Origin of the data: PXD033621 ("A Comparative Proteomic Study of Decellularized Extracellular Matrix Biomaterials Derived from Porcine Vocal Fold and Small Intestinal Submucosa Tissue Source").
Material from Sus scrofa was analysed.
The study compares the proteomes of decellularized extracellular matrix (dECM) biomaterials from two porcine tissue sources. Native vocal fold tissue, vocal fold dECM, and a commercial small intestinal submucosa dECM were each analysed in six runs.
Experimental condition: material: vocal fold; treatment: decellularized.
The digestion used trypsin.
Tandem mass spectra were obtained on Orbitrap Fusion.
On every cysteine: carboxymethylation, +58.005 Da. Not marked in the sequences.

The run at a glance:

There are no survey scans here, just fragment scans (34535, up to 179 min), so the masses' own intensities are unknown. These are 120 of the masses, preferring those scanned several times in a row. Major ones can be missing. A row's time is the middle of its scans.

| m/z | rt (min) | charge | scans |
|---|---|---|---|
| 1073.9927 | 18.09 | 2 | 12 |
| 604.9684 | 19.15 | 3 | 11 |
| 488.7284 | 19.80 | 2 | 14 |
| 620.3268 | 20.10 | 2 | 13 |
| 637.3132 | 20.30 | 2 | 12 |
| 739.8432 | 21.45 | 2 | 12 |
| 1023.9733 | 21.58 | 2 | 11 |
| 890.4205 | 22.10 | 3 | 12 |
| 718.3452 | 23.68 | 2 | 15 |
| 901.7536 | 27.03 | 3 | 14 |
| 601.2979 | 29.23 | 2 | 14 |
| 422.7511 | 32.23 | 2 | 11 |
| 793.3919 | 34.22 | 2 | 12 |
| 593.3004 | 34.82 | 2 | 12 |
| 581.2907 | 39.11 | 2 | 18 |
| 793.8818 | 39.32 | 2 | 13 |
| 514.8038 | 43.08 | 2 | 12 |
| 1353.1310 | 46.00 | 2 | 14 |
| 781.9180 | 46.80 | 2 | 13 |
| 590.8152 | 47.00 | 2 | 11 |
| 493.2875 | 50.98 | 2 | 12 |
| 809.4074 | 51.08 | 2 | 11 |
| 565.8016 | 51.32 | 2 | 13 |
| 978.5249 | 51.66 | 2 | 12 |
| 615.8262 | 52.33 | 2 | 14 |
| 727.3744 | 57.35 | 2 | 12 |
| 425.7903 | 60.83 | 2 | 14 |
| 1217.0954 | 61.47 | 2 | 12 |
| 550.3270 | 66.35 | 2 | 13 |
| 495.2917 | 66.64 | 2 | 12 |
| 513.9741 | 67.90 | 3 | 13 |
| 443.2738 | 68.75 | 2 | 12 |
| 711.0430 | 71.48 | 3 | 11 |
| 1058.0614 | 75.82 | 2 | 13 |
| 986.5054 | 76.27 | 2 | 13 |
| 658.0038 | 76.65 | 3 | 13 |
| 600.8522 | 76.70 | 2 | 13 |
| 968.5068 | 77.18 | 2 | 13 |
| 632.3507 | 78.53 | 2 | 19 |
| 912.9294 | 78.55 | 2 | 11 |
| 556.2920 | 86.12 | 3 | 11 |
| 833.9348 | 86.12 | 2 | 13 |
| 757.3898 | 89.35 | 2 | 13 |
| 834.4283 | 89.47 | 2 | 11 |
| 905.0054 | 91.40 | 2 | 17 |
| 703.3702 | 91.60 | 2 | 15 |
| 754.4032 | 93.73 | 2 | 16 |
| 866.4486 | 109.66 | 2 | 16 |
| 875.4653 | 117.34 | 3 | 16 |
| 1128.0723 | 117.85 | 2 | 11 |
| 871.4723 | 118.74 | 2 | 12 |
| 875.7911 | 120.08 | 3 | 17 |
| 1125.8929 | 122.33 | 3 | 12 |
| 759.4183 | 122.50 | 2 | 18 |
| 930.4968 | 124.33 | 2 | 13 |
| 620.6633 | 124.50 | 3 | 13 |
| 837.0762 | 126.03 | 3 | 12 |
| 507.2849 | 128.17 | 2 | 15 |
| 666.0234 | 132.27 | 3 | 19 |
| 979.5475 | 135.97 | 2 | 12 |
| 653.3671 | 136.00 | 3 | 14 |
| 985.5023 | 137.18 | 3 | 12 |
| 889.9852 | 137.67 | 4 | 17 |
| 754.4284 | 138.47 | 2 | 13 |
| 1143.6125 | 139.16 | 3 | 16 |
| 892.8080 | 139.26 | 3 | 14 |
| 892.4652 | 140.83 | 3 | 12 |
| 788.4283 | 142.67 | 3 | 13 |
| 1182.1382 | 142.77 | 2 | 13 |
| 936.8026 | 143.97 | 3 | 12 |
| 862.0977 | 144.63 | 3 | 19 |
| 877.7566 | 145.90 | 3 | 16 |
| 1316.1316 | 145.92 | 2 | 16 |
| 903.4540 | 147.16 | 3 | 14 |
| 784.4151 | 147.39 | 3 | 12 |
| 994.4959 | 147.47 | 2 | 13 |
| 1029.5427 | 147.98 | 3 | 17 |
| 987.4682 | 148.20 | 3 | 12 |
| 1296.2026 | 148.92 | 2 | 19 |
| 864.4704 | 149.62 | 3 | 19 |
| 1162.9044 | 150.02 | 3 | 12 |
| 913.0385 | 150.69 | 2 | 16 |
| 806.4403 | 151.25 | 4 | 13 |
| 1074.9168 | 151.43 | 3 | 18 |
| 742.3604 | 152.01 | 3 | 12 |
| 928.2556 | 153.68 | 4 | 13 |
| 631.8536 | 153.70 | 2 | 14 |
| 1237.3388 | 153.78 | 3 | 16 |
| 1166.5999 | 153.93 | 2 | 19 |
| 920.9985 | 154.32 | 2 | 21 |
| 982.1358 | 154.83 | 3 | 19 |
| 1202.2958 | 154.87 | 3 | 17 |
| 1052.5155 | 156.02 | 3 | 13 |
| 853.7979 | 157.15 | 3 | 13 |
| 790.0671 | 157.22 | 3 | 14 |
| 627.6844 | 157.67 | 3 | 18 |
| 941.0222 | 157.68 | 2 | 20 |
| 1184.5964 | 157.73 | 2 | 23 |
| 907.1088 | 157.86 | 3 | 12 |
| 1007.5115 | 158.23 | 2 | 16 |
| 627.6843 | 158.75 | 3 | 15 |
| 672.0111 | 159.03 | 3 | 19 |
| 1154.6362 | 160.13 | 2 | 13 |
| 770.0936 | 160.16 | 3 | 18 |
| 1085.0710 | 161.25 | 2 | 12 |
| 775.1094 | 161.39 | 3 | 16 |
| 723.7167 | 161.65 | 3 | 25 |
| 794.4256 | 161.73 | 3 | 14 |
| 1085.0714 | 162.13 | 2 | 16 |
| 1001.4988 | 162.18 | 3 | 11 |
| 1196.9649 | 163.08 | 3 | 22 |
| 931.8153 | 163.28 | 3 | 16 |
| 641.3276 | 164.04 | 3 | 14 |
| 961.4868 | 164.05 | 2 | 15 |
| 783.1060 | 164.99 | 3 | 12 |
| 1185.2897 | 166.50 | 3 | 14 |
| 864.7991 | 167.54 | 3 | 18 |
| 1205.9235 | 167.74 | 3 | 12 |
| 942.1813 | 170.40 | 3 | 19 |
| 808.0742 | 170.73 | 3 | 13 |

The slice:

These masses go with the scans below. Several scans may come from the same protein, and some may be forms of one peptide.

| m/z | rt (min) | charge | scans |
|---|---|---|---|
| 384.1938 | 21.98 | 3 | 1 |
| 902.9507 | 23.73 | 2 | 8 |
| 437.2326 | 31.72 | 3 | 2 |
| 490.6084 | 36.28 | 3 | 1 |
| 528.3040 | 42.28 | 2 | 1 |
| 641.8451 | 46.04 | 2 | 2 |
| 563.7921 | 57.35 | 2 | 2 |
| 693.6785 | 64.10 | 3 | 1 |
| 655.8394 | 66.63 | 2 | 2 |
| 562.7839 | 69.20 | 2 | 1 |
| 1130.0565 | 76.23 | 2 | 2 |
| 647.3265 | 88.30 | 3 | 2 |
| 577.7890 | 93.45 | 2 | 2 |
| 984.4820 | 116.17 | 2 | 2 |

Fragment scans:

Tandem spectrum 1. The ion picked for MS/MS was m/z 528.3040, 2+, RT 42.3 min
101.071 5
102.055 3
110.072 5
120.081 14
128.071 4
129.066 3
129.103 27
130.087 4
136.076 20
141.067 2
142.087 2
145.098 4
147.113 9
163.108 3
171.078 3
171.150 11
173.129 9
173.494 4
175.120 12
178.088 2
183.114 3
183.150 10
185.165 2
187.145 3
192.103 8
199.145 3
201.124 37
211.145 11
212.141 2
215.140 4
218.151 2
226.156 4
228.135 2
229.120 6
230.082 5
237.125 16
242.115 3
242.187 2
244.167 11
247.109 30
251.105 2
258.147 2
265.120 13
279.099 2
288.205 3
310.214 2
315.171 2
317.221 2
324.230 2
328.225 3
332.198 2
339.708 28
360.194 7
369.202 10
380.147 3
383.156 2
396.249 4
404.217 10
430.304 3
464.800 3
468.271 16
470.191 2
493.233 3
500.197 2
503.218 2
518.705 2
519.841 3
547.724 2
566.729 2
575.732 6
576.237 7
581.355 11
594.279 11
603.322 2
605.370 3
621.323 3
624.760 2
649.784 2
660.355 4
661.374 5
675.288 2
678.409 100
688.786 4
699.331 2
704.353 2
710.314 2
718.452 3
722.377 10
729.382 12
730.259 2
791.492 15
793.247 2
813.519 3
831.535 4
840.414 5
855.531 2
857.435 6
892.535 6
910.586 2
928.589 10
What each peak is: 175.120 (y1), 369.202 (y3), 468.271 (y4), 581.355 (y5), 678.409 (y6), 339.708 (y6²⁺), 791.492 (y7), 396.249 (y7²⁺), 892.535 (y8), 265.120 (b2), 247.109 (b2-H2O), 360.194 (b3-H2O), 237.125 (a2), 183.150 (internal LP-CO), 187.145 (internal TL-CO), 211.145 (internal LP), 215.140 (internal TL), 310.214 (internal PLV), 324.230 (internal LPL), 110.072 (imm. H), 136.076 (imm. Y)
Match: YTLPLVGHR 99%
Source protein: Protein disulfide-isomerase (A0A8D0U721)

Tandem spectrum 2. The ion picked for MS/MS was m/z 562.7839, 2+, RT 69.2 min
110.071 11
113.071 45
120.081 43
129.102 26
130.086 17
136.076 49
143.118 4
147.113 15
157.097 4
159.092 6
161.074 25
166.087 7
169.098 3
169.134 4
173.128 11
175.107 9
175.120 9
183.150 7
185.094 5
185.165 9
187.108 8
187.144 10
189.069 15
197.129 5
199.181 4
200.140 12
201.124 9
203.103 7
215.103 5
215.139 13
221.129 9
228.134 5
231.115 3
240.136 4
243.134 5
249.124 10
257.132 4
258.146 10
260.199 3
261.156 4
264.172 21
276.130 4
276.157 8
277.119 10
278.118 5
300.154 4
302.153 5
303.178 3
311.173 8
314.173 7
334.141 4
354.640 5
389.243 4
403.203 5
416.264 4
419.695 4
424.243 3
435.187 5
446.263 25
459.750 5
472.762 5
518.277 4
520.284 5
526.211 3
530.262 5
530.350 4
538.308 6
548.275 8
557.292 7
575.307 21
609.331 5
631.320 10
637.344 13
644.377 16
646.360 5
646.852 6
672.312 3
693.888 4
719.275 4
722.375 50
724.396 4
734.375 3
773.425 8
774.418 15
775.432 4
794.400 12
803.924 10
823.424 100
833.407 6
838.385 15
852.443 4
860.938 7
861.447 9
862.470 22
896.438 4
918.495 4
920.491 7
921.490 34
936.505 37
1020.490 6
What each peak is: 147.113 (y1), 276.157 (y2), 389.243 (y3), 446.263 (y4), 575.307 (y5), 722.375 (y6), 823.424 (y7), 936.505 (y8), 189.069 (b2), 302.153 (b3), 403.203 (b4), 129.102 (y1-H2O), 130.086 (y1-NH3), 258.146 (y2-H2O), 557.292 (y5-H2O), 918.495 (y8-H2O), 459.750 (y8-H2O²⁺), 161.074 (a2), 300.154 (internal EGL), 334.141 (internal FEG), 435.187 (internal TFEG), 120.081 (imm. F)
Match: GMITFEGLEK 99%
Source protein: Plasminogen receptor with a C-terminal lysine (PLGRKT, A0A8D0JQ42)

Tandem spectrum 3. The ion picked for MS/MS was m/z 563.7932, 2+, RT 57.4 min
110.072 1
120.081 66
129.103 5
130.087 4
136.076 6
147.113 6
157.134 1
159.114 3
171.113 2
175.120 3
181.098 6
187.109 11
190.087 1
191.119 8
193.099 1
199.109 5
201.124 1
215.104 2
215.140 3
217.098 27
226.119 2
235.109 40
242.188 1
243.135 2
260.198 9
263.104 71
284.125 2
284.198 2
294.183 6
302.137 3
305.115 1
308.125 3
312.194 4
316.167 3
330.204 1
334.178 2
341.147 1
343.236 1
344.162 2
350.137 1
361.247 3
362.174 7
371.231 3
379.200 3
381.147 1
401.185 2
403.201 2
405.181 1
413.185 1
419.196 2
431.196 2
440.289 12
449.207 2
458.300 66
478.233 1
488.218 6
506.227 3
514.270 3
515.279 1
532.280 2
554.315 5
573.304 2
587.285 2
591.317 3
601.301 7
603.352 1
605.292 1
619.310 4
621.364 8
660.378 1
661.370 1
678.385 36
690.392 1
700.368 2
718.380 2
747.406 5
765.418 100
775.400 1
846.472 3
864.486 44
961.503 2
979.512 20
What each peak is: 147.113 (y1), 260.198 (y2), 361.247 (y3), 458.300 (y4), 621.364 (y5), 678.385 (y6), 765.418 (y7), 864.486 (y8), 979.512 (y9), 263.104 (b2), 362.174 (b3), 449.207 (b4), 506.227 (b5), 129.103 (y1-H2O), 130.087 (y1-NH3), 242.188 (y2-H2O), 343.236 (y3-H2O), 440.289 (y4-H2O), 603.352 (y5-H2O), 660.378 (y6-H2O), 747.406 (y7-H2O), 846.472 (y8-H2O), 961.503 (y9-H2O), 344.162 (b3-H2O), 431.196 (b4-H2O), 488.218 (b5-H2O), 235.109 (a2), 334.178 (a3), 478.233 (a5), 159.114 (internal VS-CO), 171.113 (internal PT-CO), 181.098 (internal PT-H2O), 187.109 (internal VS), 199.109 (internal PT), 215.104 (internal DV), 215.140 (internal TI), 284.125 (internal DVS-H2O), 294.183 (internal PTI-H2O), 302.137 (internal DVS), 308.125 (internal SGY), 312.194 (internal PTI), 405.181 (internal SGYP), 419.196 (internal GYPT), 120.081 (imm. F), 136.076 (imm. Y)
Match: FDVSGYPTIK 50%; or FDVSGYPTLK 50%
Leucine and isoleucine cannot be told apart here.
Source protein: Protein disulfide-isomerase (A0A8D0U721)

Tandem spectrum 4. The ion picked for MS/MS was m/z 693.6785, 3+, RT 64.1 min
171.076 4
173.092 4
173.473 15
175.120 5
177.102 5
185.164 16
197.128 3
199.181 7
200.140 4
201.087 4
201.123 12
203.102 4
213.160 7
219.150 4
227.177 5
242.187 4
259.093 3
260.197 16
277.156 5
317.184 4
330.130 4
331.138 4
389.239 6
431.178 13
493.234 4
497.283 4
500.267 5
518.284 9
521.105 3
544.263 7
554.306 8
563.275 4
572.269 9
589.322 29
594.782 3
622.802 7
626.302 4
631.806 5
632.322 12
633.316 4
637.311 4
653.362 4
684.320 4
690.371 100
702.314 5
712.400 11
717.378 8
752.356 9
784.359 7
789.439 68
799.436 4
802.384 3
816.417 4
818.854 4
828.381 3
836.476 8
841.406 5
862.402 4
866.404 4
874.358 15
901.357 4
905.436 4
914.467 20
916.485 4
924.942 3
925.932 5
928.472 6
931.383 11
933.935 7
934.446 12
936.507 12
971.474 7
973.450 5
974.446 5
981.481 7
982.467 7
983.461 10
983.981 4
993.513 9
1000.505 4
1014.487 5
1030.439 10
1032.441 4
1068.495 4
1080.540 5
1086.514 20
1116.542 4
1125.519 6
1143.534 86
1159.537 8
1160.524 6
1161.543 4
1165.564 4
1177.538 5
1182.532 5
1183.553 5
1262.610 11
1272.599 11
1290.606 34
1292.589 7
What each peak is: 260.197 (y2), 389.239 (y3), 518.284 (y4), 589.322 (y5), 690.371 (y6), 789.439 (y7), 936.507 (y8), 993.513 (y9), 1165.564 (y11), 684.320 (y13²⁺), 933.935 (y17²⁺), 983.461 (y18²⁺), 213.160 (b2), 712.400 (b6), 799.436 (b7), 914.467 (b8), 971.474 (b9), 1086.514 (b10), 1143.534 (b11), 572.269 (b11²⁺), 1290.606 (b12), 242.187 (y2-H2O), 500.267 (y4-H2O), 1262.610 (y12-H2O), 631.806 (y12-H2O²⁺), 924.942 (y17-H2O²⁺), 1068.495 (b10-H2O), 1125.519 (b11-H2O), 1272.599 (b12-H2O), 185.164 (a2), 173.092 (internal TA), 201.087 (internal AE), 201.123 (internal VT), 259.093 (internal EE), 330.130 (internal AEE), 431.178 (internal IDSD)
Match: IVDRIDSDGDGFVTAEELK 99%
Source protein: Reticulocalbin-1 (RCN1, A0A4X1SU18)

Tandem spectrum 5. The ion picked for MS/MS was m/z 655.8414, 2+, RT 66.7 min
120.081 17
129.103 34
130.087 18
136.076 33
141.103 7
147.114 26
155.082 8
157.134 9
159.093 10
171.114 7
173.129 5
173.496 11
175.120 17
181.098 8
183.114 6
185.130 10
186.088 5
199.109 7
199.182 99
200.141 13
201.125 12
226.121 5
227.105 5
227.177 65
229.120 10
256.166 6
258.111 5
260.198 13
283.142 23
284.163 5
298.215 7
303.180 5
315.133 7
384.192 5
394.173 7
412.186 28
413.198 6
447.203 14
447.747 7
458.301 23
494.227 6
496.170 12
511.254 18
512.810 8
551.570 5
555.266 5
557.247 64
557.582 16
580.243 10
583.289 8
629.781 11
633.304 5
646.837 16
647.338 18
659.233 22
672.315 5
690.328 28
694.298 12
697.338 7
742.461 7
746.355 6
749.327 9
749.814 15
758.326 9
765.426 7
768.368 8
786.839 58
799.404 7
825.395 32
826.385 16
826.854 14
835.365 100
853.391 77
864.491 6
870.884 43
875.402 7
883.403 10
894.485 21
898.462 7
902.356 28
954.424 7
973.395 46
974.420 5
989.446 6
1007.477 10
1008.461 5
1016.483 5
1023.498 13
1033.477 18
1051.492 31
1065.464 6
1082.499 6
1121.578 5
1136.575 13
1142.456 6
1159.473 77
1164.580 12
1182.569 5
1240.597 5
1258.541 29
What each peak is: 147.114 (y1), 260.198 (y2), 458.301 (y4), 765.426 (y7), 864.491 (y8), 447.203 (b3), 633.304 (b5), 690.328 (b6), 853.391 (b7), 1051.492 (b9), 1164.580 (b10), 129.103 (y1-H2O), 130.087 (y1-NH3), 672.315 (b6-H2O), 1033.477 (b9-H2O), 825.395 (a7), 1023.498 (a9), 646.837 (parent-H2O²⁺), 647.338 (parent-NH3²⁺), 120.081 (imm. F), 136.076 (imm. Y)
Match: [+27.9949]-RFDVSGYPTLK 35%; or [+27.9949]-RFDVSGYPTIK 35%
Leucine and isoleucine cannot be told apart here.
Source protein: Protein disulfide-isomerase (A0A8D0U721), if the peptide is right

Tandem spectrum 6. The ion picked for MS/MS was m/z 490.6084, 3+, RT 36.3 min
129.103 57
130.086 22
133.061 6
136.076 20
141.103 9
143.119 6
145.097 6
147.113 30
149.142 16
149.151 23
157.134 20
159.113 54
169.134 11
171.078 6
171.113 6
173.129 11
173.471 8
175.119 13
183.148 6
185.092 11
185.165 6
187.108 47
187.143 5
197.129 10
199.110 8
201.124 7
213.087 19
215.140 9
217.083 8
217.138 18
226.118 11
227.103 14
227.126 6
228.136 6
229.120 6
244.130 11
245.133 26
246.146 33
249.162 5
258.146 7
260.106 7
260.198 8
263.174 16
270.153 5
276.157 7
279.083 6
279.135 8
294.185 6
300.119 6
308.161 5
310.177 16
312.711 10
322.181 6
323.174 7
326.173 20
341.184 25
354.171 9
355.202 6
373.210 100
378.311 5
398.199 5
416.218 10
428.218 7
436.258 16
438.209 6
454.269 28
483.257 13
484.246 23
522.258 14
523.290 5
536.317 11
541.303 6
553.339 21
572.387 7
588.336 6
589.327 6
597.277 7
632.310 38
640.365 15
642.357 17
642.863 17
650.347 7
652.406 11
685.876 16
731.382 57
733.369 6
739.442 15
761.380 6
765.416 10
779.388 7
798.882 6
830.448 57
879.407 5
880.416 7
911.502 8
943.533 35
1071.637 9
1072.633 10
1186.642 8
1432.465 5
What each peak is: 147.113 (y1), 276.157 (y2), 373.210 (y3), 632.310 (y5), 731.382 (y6), 830.448 (y7), 943.533 (y8), 1071.637 (y9), 536.317 (y9²⁺), 1186.642 (y10), 642.357 (y11²⁺), 685.876 (y12²⁺), 187.108 (b2), 640.365 (b6), 739.442 (b7), 129.103 (y1-H2O), 130.086 (y1-NH3), 258.146 (y2-H2O), 355.202 (y3-H2O), 483.257 (y4-H2O), 484.246 (y4-NH3), 589.327 (b11-NH3²⁺), 159.113 (a2), 185.092 (internal SP), 199.110 (internal PE-CO), 213.087 (internal PD), 226.118 (internal QP), 227.103 (internal PE), 244.130 (internal DK), 260.106 (internal MQ), 300.119 (internal SPD), 341.184 (internal PDK), 428.218 (internal SPDK), 454.269 (internal PDKL), 553.339 (internal PDKLV), 652.406 (internal PDKLVV), 642.863 (y11²⁺+i), 1072.633 (y9+i)
Match: VSPDKLVVMQPEK 99%
Source protein: Protein disulfide-isomerase (A0A8D0U721)

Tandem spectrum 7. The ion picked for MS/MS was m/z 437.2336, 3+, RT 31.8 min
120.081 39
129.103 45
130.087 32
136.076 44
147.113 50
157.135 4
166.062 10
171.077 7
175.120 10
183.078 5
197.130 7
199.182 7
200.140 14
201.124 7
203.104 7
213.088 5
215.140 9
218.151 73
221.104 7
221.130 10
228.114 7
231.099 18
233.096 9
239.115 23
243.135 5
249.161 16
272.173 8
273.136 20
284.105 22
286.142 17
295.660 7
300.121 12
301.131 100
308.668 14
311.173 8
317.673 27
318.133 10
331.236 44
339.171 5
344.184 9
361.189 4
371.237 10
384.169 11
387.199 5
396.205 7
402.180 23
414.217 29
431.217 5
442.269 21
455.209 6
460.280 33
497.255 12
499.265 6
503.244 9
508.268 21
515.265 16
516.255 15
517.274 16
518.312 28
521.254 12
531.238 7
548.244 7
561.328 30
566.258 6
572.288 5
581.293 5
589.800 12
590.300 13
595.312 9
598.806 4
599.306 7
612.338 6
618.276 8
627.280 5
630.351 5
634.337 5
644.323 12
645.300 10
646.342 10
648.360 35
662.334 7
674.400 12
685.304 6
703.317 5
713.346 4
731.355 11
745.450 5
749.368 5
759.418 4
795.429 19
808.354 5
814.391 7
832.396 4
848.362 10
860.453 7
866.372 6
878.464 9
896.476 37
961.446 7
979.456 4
What each peak is: 147.113 (y1), 218.151 (y2), 331.236 (y3), 460.280 (y4), 561.328 (y5), 648.360 (y6), 795.429 (y7), 896.476 (y8), 517.274 (y9²⁺), 598.806 (y10²⁺), 414.217 (b3), 515.265 (b4), 662.334 (b5), 749.368 (b6), 979.456 (b8), 129.103 (y1-H2O), 130.087 (y1-NH3), 200.140 (y2-H2O), 201.124 (y2-NH3), 442.269 (y4-H2O), 630.351 (y6-H2O), 878.464 (y8-H2O), 508.268 (y9-H2O²⁺), 589.800 (y10-H2O²⁺), 396.205 (b3-H2O), 497.255 (b4-H2O), 644.323 (b5-H2O), 731.355 (b6-H2O), 832.396 (b7-H2O), 961.446 (b8-H2O), 249.161 (a2), 634.337 (a5), 203.104 (internal TE-CO), 213.088 (internal TE-H2O), 215.140 (internal EI-CO), 221.104 (internal HT-H2O), 231.099 (internal TE), 239.115 (internal HT), 243.135 (internal EI), 273.136 (internal YH-CO), 300.121 (internal STE-H2O), 301.131 (internal YH), 318.133 (internal STE), 344.184 (internal TEI), 384.169 (internal YHT-H2O), 402.180 (internal YHT), 431.217 (internal STEI), 120.081 (imm. F), 136.076 (imm. Y), 590.300 (y10-H2O²⁺+i)
Match: LYHTFSTEIAK 99%
Source protein: Protein disulfide-isomerase (A0A8D0U721)

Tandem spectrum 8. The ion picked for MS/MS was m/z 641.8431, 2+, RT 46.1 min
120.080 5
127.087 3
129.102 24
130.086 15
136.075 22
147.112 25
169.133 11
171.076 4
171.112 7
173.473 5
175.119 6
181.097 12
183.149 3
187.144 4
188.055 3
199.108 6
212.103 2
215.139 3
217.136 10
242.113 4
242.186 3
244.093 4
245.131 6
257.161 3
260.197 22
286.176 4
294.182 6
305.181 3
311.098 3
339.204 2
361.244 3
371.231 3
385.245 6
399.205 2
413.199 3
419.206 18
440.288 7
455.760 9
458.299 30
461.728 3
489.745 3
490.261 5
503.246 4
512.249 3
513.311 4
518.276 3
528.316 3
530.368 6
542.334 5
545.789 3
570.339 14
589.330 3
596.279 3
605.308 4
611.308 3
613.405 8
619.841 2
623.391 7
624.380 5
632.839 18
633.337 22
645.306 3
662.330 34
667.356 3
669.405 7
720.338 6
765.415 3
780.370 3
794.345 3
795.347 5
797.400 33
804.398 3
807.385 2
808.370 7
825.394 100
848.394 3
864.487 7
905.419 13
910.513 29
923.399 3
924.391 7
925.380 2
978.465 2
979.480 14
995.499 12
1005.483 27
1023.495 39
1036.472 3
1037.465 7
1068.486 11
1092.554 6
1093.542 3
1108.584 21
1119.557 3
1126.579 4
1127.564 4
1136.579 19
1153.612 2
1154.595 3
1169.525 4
What each peak is: 147.112 (y1), 260.197 (y2), 361.244 (y3), 458.299 (y4), 765.415 (y7), 864.487 (y8), 490.261 (y9²⁺), 1126.579 (y10), 419.206 (b3), 518.276 (b4), 605.308 (b5), 662.330 (b6), 825.394 (b7), 413.199 (b7²⁺), 461.728 (b8²⁺), 1023.495 (b9), 512.249 (b9²⁺), 1136.579 (b10), 129.102 (y1-H2O), 130.086 (y1-NH3), 242.186 (y2-H2O), 440.288 (y4-H2O), 1108.584 (y10-H2O), 645.306 (b6-NH3), 807.385 (b7-H2O), 808.370 (b7-NH3), 905.419 (b8-NH3), 1005.483 (b9-H2O), 503.246 (b9-H2O²⁺), 1119.557 (b10-NH3), 797.400 (a7), 995.499 (a9), 632.839 (parent-H2O²⁺), 633.337 (parent-NH3²⁺), 171.112 (internal PT-CO), 181.097 (internal PT-H2O), 199.108 (internal PT), 120.080 (imm. F), 136.075 (imm. Y)
Match: RFDVSGYPTLK 50%; or RFDVSGYPTIK 50%
Leucine and isoleucine cannot be told apart here.
Source protein: Protein disulfide-isomerase (A0A8D0U721)
Probable co-eluting peptide: ITYGQCGDVLR (2+), giving 175.119 (y1), 215.139 (b2), 720.338 (y6), 848.394 (y7), 1068.486 (y9), 1169.525 (y10)

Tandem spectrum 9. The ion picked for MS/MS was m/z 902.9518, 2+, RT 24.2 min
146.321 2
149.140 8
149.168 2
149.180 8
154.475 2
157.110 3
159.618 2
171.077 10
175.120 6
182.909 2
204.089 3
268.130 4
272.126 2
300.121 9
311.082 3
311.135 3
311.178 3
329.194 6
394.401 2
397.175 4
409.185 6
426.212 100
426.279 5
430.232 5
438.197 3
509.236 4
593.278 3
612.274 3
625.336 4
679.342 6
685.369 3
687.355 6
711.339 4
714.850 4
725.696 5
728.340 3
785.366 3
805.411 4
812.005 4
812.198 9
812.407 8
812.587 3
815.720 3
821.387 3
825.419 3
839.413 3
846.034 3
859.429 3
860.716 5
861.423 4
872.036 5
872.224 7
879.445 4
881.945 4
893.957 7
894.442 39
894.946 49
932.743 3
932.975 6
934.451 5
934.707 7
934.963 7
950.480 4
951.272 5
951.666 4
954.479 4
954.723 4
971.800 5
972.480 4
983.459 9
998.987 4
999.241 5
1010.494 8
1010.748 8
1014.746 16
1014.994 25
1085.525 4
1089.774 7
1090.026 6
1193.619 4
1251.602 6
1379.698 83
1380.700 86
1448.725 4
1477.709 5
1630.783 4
What each peak is: -
Match: no confident match

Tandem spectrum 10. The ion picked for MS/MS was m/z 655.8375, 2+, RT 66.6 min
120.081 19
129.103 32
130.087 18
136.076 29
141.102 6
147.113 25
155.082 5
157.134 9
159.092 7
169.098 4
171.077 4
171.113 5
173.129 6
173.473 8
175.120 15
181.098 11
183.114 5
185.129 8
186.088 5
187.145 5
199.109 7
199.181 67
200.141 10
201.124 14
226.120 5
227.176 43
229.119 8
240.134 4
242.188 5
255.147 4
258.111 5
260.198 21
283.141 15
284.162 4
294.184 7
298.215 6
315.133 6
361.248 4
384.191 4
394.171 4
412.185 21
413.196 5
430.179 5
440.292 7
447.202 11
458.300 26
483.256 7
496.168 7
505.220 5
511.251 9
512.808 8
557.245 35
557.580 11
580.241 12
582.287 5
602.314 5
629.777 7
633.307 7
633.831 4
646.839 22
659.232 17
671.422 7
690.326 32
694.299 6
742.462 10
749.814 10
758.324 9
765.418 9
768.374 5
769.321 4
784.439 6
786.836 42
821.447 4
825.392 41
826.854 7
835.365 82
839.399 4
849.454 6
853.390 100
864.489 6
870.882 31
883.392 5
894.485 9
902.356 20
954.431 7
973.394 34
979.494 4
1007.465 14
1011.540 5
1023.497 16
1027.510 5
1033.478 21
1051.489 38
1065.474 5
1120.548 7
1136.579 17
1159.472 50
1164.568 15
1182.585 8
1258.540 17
What each peak is: 147.113 (y1), 260.198 (y2), 361.248 (y3), 458.300 (y4), 765.418 (y7), 864.489 (y8), 447.202 (b3), 633.307 (b5), 690.326 (b6), 853.390 (b7), 1051.489 (b9), 1164.568 (b10), 129.103 (y1-H2O), 130.087 (y1-NH3), 242.188 (y2-H2O), 440.292 (y4-H2O), 430.179 (b3-NH3), 1033.478 (b9-H2O), 825.392 (a7), 1023.497 (a9), 1136.579 (a10), 646.839 (parent-H2O²⁺), 120.081 (imm. F), 136.076 (imm. Y)
Match: [+27.9949]-RFDVSGYPTLK 40%; or [+27.9949]-RFDVSGYPTIK 40%
Leucine and isoleucine cannot be told apart here.
Source protein: Protein disulfide-isomerase (A0A8D0U721), if the peptide is right

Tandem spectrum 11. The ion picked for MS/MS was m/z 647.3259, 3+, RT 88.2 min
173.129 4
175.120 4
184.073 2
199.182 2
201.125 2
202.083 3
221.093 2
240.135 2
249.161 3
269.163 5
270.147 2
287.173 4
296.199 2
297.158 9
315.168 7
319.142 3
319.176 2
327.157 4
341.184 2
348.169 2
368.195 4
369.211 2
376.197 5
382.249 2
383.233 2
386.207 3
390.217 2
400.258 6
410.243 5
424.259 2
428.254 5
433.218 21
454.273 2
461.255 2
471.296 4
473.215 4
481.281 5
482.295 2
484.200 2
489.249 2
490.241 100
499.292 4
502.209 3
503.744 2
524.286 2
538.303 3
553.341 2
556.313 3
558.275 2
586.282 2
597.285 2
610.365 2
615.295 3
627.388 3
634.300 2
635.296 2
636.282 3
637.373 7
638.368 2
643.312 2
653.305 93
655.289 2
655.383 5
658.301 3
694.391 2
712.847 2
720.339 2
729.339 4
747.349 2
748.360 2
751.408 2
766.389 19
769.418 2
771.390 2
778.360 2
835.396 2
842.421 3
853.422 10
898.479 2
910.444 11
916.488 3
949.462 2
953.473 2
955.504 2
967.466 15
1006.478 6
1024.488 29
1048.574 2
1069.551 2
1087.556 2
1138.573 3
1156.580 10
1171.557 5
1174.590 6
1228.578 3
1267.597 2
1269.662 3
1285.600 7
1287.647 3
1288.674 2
What each peak is: 175.120 (y1), 319.176 (y3), 376.197 (y4), 433.218 (y5), 490.241 (y6), 653.305 (y7), 327.157 (y7²⁺), 766.389 (y8), 853.422 (y9), 910.444 (y10), 967.466 (y11), 1024.488 (y12), 1171.557 (y13), 586.282 (y13²⁺), 1228.578 (y14), 1285.600 (y15), 202.083 (b3), 315.168 (b4), 428.254 (b5), 499.292 (b6), 556.313 (b7), 655.383 (b8), 769.418 (b10), 916.488 (b11), 1087.556 (b14), 1174.590 (b15), 473.215 (y6-NH3), 635.296 (y7-H2O), 636.282 (y7-NH3), 949.462 (y11-H2O), 1006.478 (y12-H2O), 503.744 (y12-H2O²⁺), 1267.597 (y15-H2O), 634.300 (y15-H2O²⁺), 748.360 (y18-NH3²⁺), 184.073 (b3-H2O), 297.158 (b4-H2O), 410.243 (b5-H2O), 481.281 (b6-H2O), 538.303 (b7-H2O), 637.373 (b8-H2O), 694.391 (b9-H2O), 751.408 (b10-H2O), 898.479 (b11-H2O), 955.504 (b12-H2O), 1069.551 (b14-H2O), 1156.580 (b15-H2O), 1269.662 (b16-H2O), 287.173 (a4), 400.258 (a5), 471.296 (a6), 627.388 (a8), 173.129 (internal SL-CO), 201.125 (internal SL), 221.093 (internal YG), 319.142 (internal GGFG)
Match: GGSLLAGVGGFGGGSLYGGGGSR 99%
Source protein: Keratin 15 (KRT15, A0A8D1U7B0) (or a close relative)

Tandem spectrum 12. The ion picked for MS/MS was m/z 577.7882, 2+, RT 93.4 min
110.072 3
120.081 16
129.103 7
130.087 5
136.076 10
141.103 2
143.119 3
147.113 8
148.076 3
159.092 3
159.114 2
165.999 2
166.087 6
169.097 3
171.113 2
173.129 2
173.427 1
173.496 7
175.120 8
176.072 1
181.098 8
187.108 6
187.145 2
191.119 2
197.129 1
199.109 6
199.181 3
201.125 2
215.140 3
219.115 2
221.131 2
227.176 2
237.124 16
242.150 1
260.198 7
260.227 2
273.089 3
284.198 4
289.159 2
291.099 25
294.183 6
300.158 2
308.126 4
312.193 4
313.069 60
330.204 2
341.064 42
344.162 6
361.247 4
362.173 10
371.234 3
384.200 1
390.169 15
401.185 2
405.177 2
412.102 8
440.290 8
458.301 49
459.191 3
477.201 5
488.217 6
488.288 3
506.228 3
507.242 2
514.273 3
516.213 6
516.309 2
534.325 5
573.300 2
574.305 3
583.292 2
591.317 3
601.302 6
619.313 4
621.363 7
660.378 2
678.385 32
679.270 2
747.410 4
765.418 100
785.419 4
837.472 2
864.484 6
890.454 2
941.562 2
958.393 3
What each peak is: 147.113 (y1), 260.198 (y2), 361.247 (y3), 458.301 (y4), 621.363 (y5), 678.385 (y6), 765.418 (y7), 864.484 (y8), 176.072 (b1), 291.099 (b2), 390.169 (b3), 477.201 (b4), 129.103 (y1-H2O), 130.087 (y1-NH3), 440.290 (y4-H2O), 660.378 (y6-H2O), 747.410 (y7-H2O), 273.089 (b2-H2O), 459.191 (b4-H2O), 516.213 (b5-H2O), 679.270 (b6-H2O), 148.076 (a1), 362.173 (a3), 159.114 (internal VS-CO), 169.097 (internal VS-H2O), 171.113 (internal PT-CO), 181.098 (internal PT-H2O), 187.108 (internal VS), 187.145 (internal TI-CO), 197.129 (internal TI-H2O), 199.109 (internal PT), 215.140 (internal TI), 294.183 (internal PTI-H2O), 308.126 (internal SGY), 312.193 (internal PTI), 405.177 (internal SGYP), 120.081 (imm. F), 136.076 (imm. Y)
Match: [+27.9949]-FDVSGYPTIK 45%; or [+27.9949]-FDVSGYPTLK 45%
Leucine and isoleucine cannot be told apart here.
Source protein: Protein disulfide-isomerase (A0A8D0U721)

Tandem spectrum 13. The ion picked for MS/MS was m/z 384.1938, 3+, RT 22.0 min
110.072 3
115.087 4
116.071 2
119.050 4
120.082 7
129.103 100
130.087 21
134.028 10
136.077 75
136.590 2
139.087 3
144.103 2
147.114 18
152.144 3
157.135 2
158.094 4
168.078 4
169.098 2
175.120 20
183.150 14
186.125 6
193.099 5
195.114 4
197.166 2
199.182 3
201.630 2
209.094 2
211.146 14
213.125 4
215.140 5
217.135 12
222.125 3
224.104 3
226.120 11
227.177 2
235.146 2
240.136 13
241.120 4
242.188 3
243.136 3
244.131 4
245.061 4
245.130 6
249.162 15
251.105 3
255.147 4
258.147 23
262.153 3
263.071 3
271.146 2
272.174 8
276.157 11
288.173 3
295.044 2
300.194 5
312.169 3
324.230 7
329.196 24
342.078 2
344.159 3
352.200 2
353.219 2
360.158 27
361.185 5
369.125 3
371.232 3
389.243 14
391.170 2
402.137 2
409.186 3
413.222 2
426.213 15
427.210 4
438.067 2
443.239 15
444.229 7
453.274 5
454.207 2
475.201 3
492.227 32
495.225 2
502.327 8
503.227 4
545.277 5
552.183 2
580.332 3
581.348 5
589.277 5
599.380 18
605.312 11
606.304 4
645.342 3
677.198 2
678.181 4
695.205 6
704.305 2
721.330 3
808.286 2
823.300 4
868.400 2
What each peak is: 175.120 (y1), 272.174 (y2), 136.590 (y2²⁺), 329.196 (y3), 443.239 (y4), 222.125 (y4²⁺), 606.304 (y5), 721.330 (y6), 868.400 (y7), 186.125 (b2), 545.277 (b5), 158.094 (y1-NH3), 255.147 (y2-NH3), 312.169 (y3-NH3), 426.213 (y4-NH3), 589.277 (y5-NH3), 704.305 (y6-NH3), 169.098 (b2-NH3), 413.222 (b4-NH3), 360.158 (internal PFD), 120.082 (imm. F), 136.077 (imm. Y)
Match: GKPFDYNGPR 98%
Source protein: Protein disulfide-isomerase (A0A8D0U721)
Probable co-eluting peptide: LKECCDKPLLEK (4+), giving 147.114 (y1), 242.188 (b2), 276.157 (y2), 371.232 (b3), 389.243 (y3), 502.327 (y4), 599.380 (y5), 808.286 (b6)

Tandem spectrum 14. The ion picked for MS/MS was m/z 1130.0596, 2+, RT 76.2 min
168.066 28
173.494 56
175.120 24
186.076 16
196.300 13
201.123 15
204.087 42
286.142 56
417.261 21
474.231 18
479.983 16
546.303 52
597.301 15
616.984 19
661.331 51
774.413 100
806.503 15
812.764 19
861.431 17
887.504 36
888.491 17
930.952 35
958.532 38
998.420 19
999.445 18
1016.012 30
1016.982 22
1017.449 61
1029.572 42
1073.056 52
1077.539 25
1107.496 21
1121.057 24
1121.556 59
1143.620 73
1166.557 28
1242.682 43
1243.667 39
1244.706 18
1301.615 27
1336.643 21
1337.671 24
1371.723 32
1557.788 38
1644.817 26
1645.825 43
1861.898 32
What each peak is: 417.261 (y4), 546.303 (y5), 661.331 (y6), 774.413 (y7), 887.504 (y8), 958.532 (y9), 1029.572 (y10), 1143.620 (y11), 1242.682 (y12), 1371.723 (y13), 1557.788 (y15), 1644.817 (y16), 930.952 (y18²⁺), 1016.012 (y20²⁺), 286.142 (b3), 1017.449 (b10), 999.445 (b10-H2O), 201.123 (a2), 1121.057 (parent-H2O²⁺), 1121.556 (parent-NH3²⁺), 1645.825 (y16+i)
Match: DLGLSESGEEVNAAILDEGGRK 99%
Source protein: Protein disulfide-isomerase (A0A8D0U721)

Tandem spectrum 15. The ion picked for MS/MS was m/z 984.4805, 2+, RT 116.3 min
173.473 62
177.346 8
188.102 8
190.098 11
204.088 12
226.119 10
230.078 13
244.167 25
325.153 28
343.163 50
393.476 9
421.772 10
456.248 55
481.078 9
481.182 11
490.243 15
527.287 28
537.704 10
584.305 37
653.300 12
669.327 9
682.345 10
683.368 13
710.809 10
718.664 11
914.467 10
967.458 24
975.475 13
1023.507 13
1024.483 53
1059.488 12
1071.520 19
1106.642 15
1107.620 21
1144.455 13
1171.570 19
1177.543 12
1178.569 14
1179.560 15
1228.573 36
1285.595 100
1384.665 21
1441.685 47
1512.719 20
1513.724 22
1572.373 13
Compared with scan 11, this peptide measures about 27.99 Da heavier. The peaks in common include that scan's y6, y7, y11, y12, y13, y14 and y15. Shifted by that mass: that scan's b3 to 230.078, b4 to 343.163, b5 to 456.248, b6 to 527.287, b7 to 584.305.
What each peak is: 490.243 (y6), 653.300 (y7), 967.458 (y11), 1024.483 (y12), 1171.570 (y13), 1228.573 (y14), 1285.595 (y15), 1384.665 (y16), 1441.685 (y17), 1512.719 (y18), 230.078 (b3), 343.163 (b4), 456.248 (b5), 527.287 (b6), 584.305 (b7), 683.368 (b8), 325.153 (b4-H2O), 975.475 (parent-H2O²⁺), 1513.724 (y18+i)
Match: [+27.9949]-GGSLLAGVGGFGGGSLYGGGGSR 85%
Source protein: Keratin 15 (KRT15, A0A8D1U7B0) (or a close relative)

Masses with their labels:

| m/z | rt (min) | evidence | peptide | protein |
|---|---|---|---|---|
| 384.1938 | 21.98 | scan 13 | GKPFDYNGPR | Protein disulfide-isomerase (A0A8D0U721) |
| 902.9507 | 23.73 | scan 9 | no label | - |
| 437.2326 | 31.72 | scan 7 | LYHTFSTEIAK | Protein disulfide-isomerase (A0A8D0U721) |
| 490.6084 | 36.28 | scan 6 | VSPDKLVVMQPEK | Protein disulfide-isomerase (A0A8D0U721) |
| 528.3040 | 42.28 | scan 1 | YTLPLVGHR | Protein disulfide-isomerase (A0A8D0U721) |
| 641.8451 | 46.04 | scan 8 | RFDVSGYPTLK (I or L uncertain) | Protein disulfide-isomerase (A0A8D0U721) |
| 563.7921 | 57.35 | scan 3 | FDVSGYPTIK (I or L uncertain) | Protein disulfide-isomerase (A0A8D0U721) |
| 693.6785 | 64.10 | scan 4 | IVDRIDSDGDGFVTAEELK | RCN1 |
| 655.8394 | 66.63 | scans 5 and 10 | [+27.9949]-RFDVSGYPTLK (only a guess) | Protein disulfide-isomerase (A0A8D0U721), if the peptide is right |
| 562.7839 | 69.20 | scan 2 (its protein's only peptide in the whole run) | GMITFEGLEK | PLGRKT (rests on one peptide) |
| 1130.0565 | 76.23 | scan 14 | DLGLSESGEEVNAAILDEGGRK | Protein disulfide-isomerase (A0A8D0U721) |
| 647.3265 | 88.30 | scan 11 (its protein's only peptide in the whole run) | GGSLLAGVGGFGGGSLYGGGGSR | KRT15 (or a close relative) (rests on one peptide) |
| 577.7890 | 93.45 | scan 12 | [+27.9949]-FDVSGYPTIK (I or L uncertain) | Protein disulfide-isomerase (A0A8D0U721) |
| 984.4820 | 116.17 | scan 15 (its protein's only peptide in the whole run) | [+27.9949]-GGSLLAGVGGFGGGSLYGGGGSR | KRT15 (or a close relative) (rests on one peptide) |

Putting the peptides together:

- Scans 1, 3, 6, 7, 8, 12, 13 and 14: 7 peptides of Protein disulfide-isomerase (A0A8D0U721). These scans cover residues 177-187, 307-316, 382-392, 396-408, 438-446 and 510-531 of its 691 residues. Scans 5 and 10 may belong here too.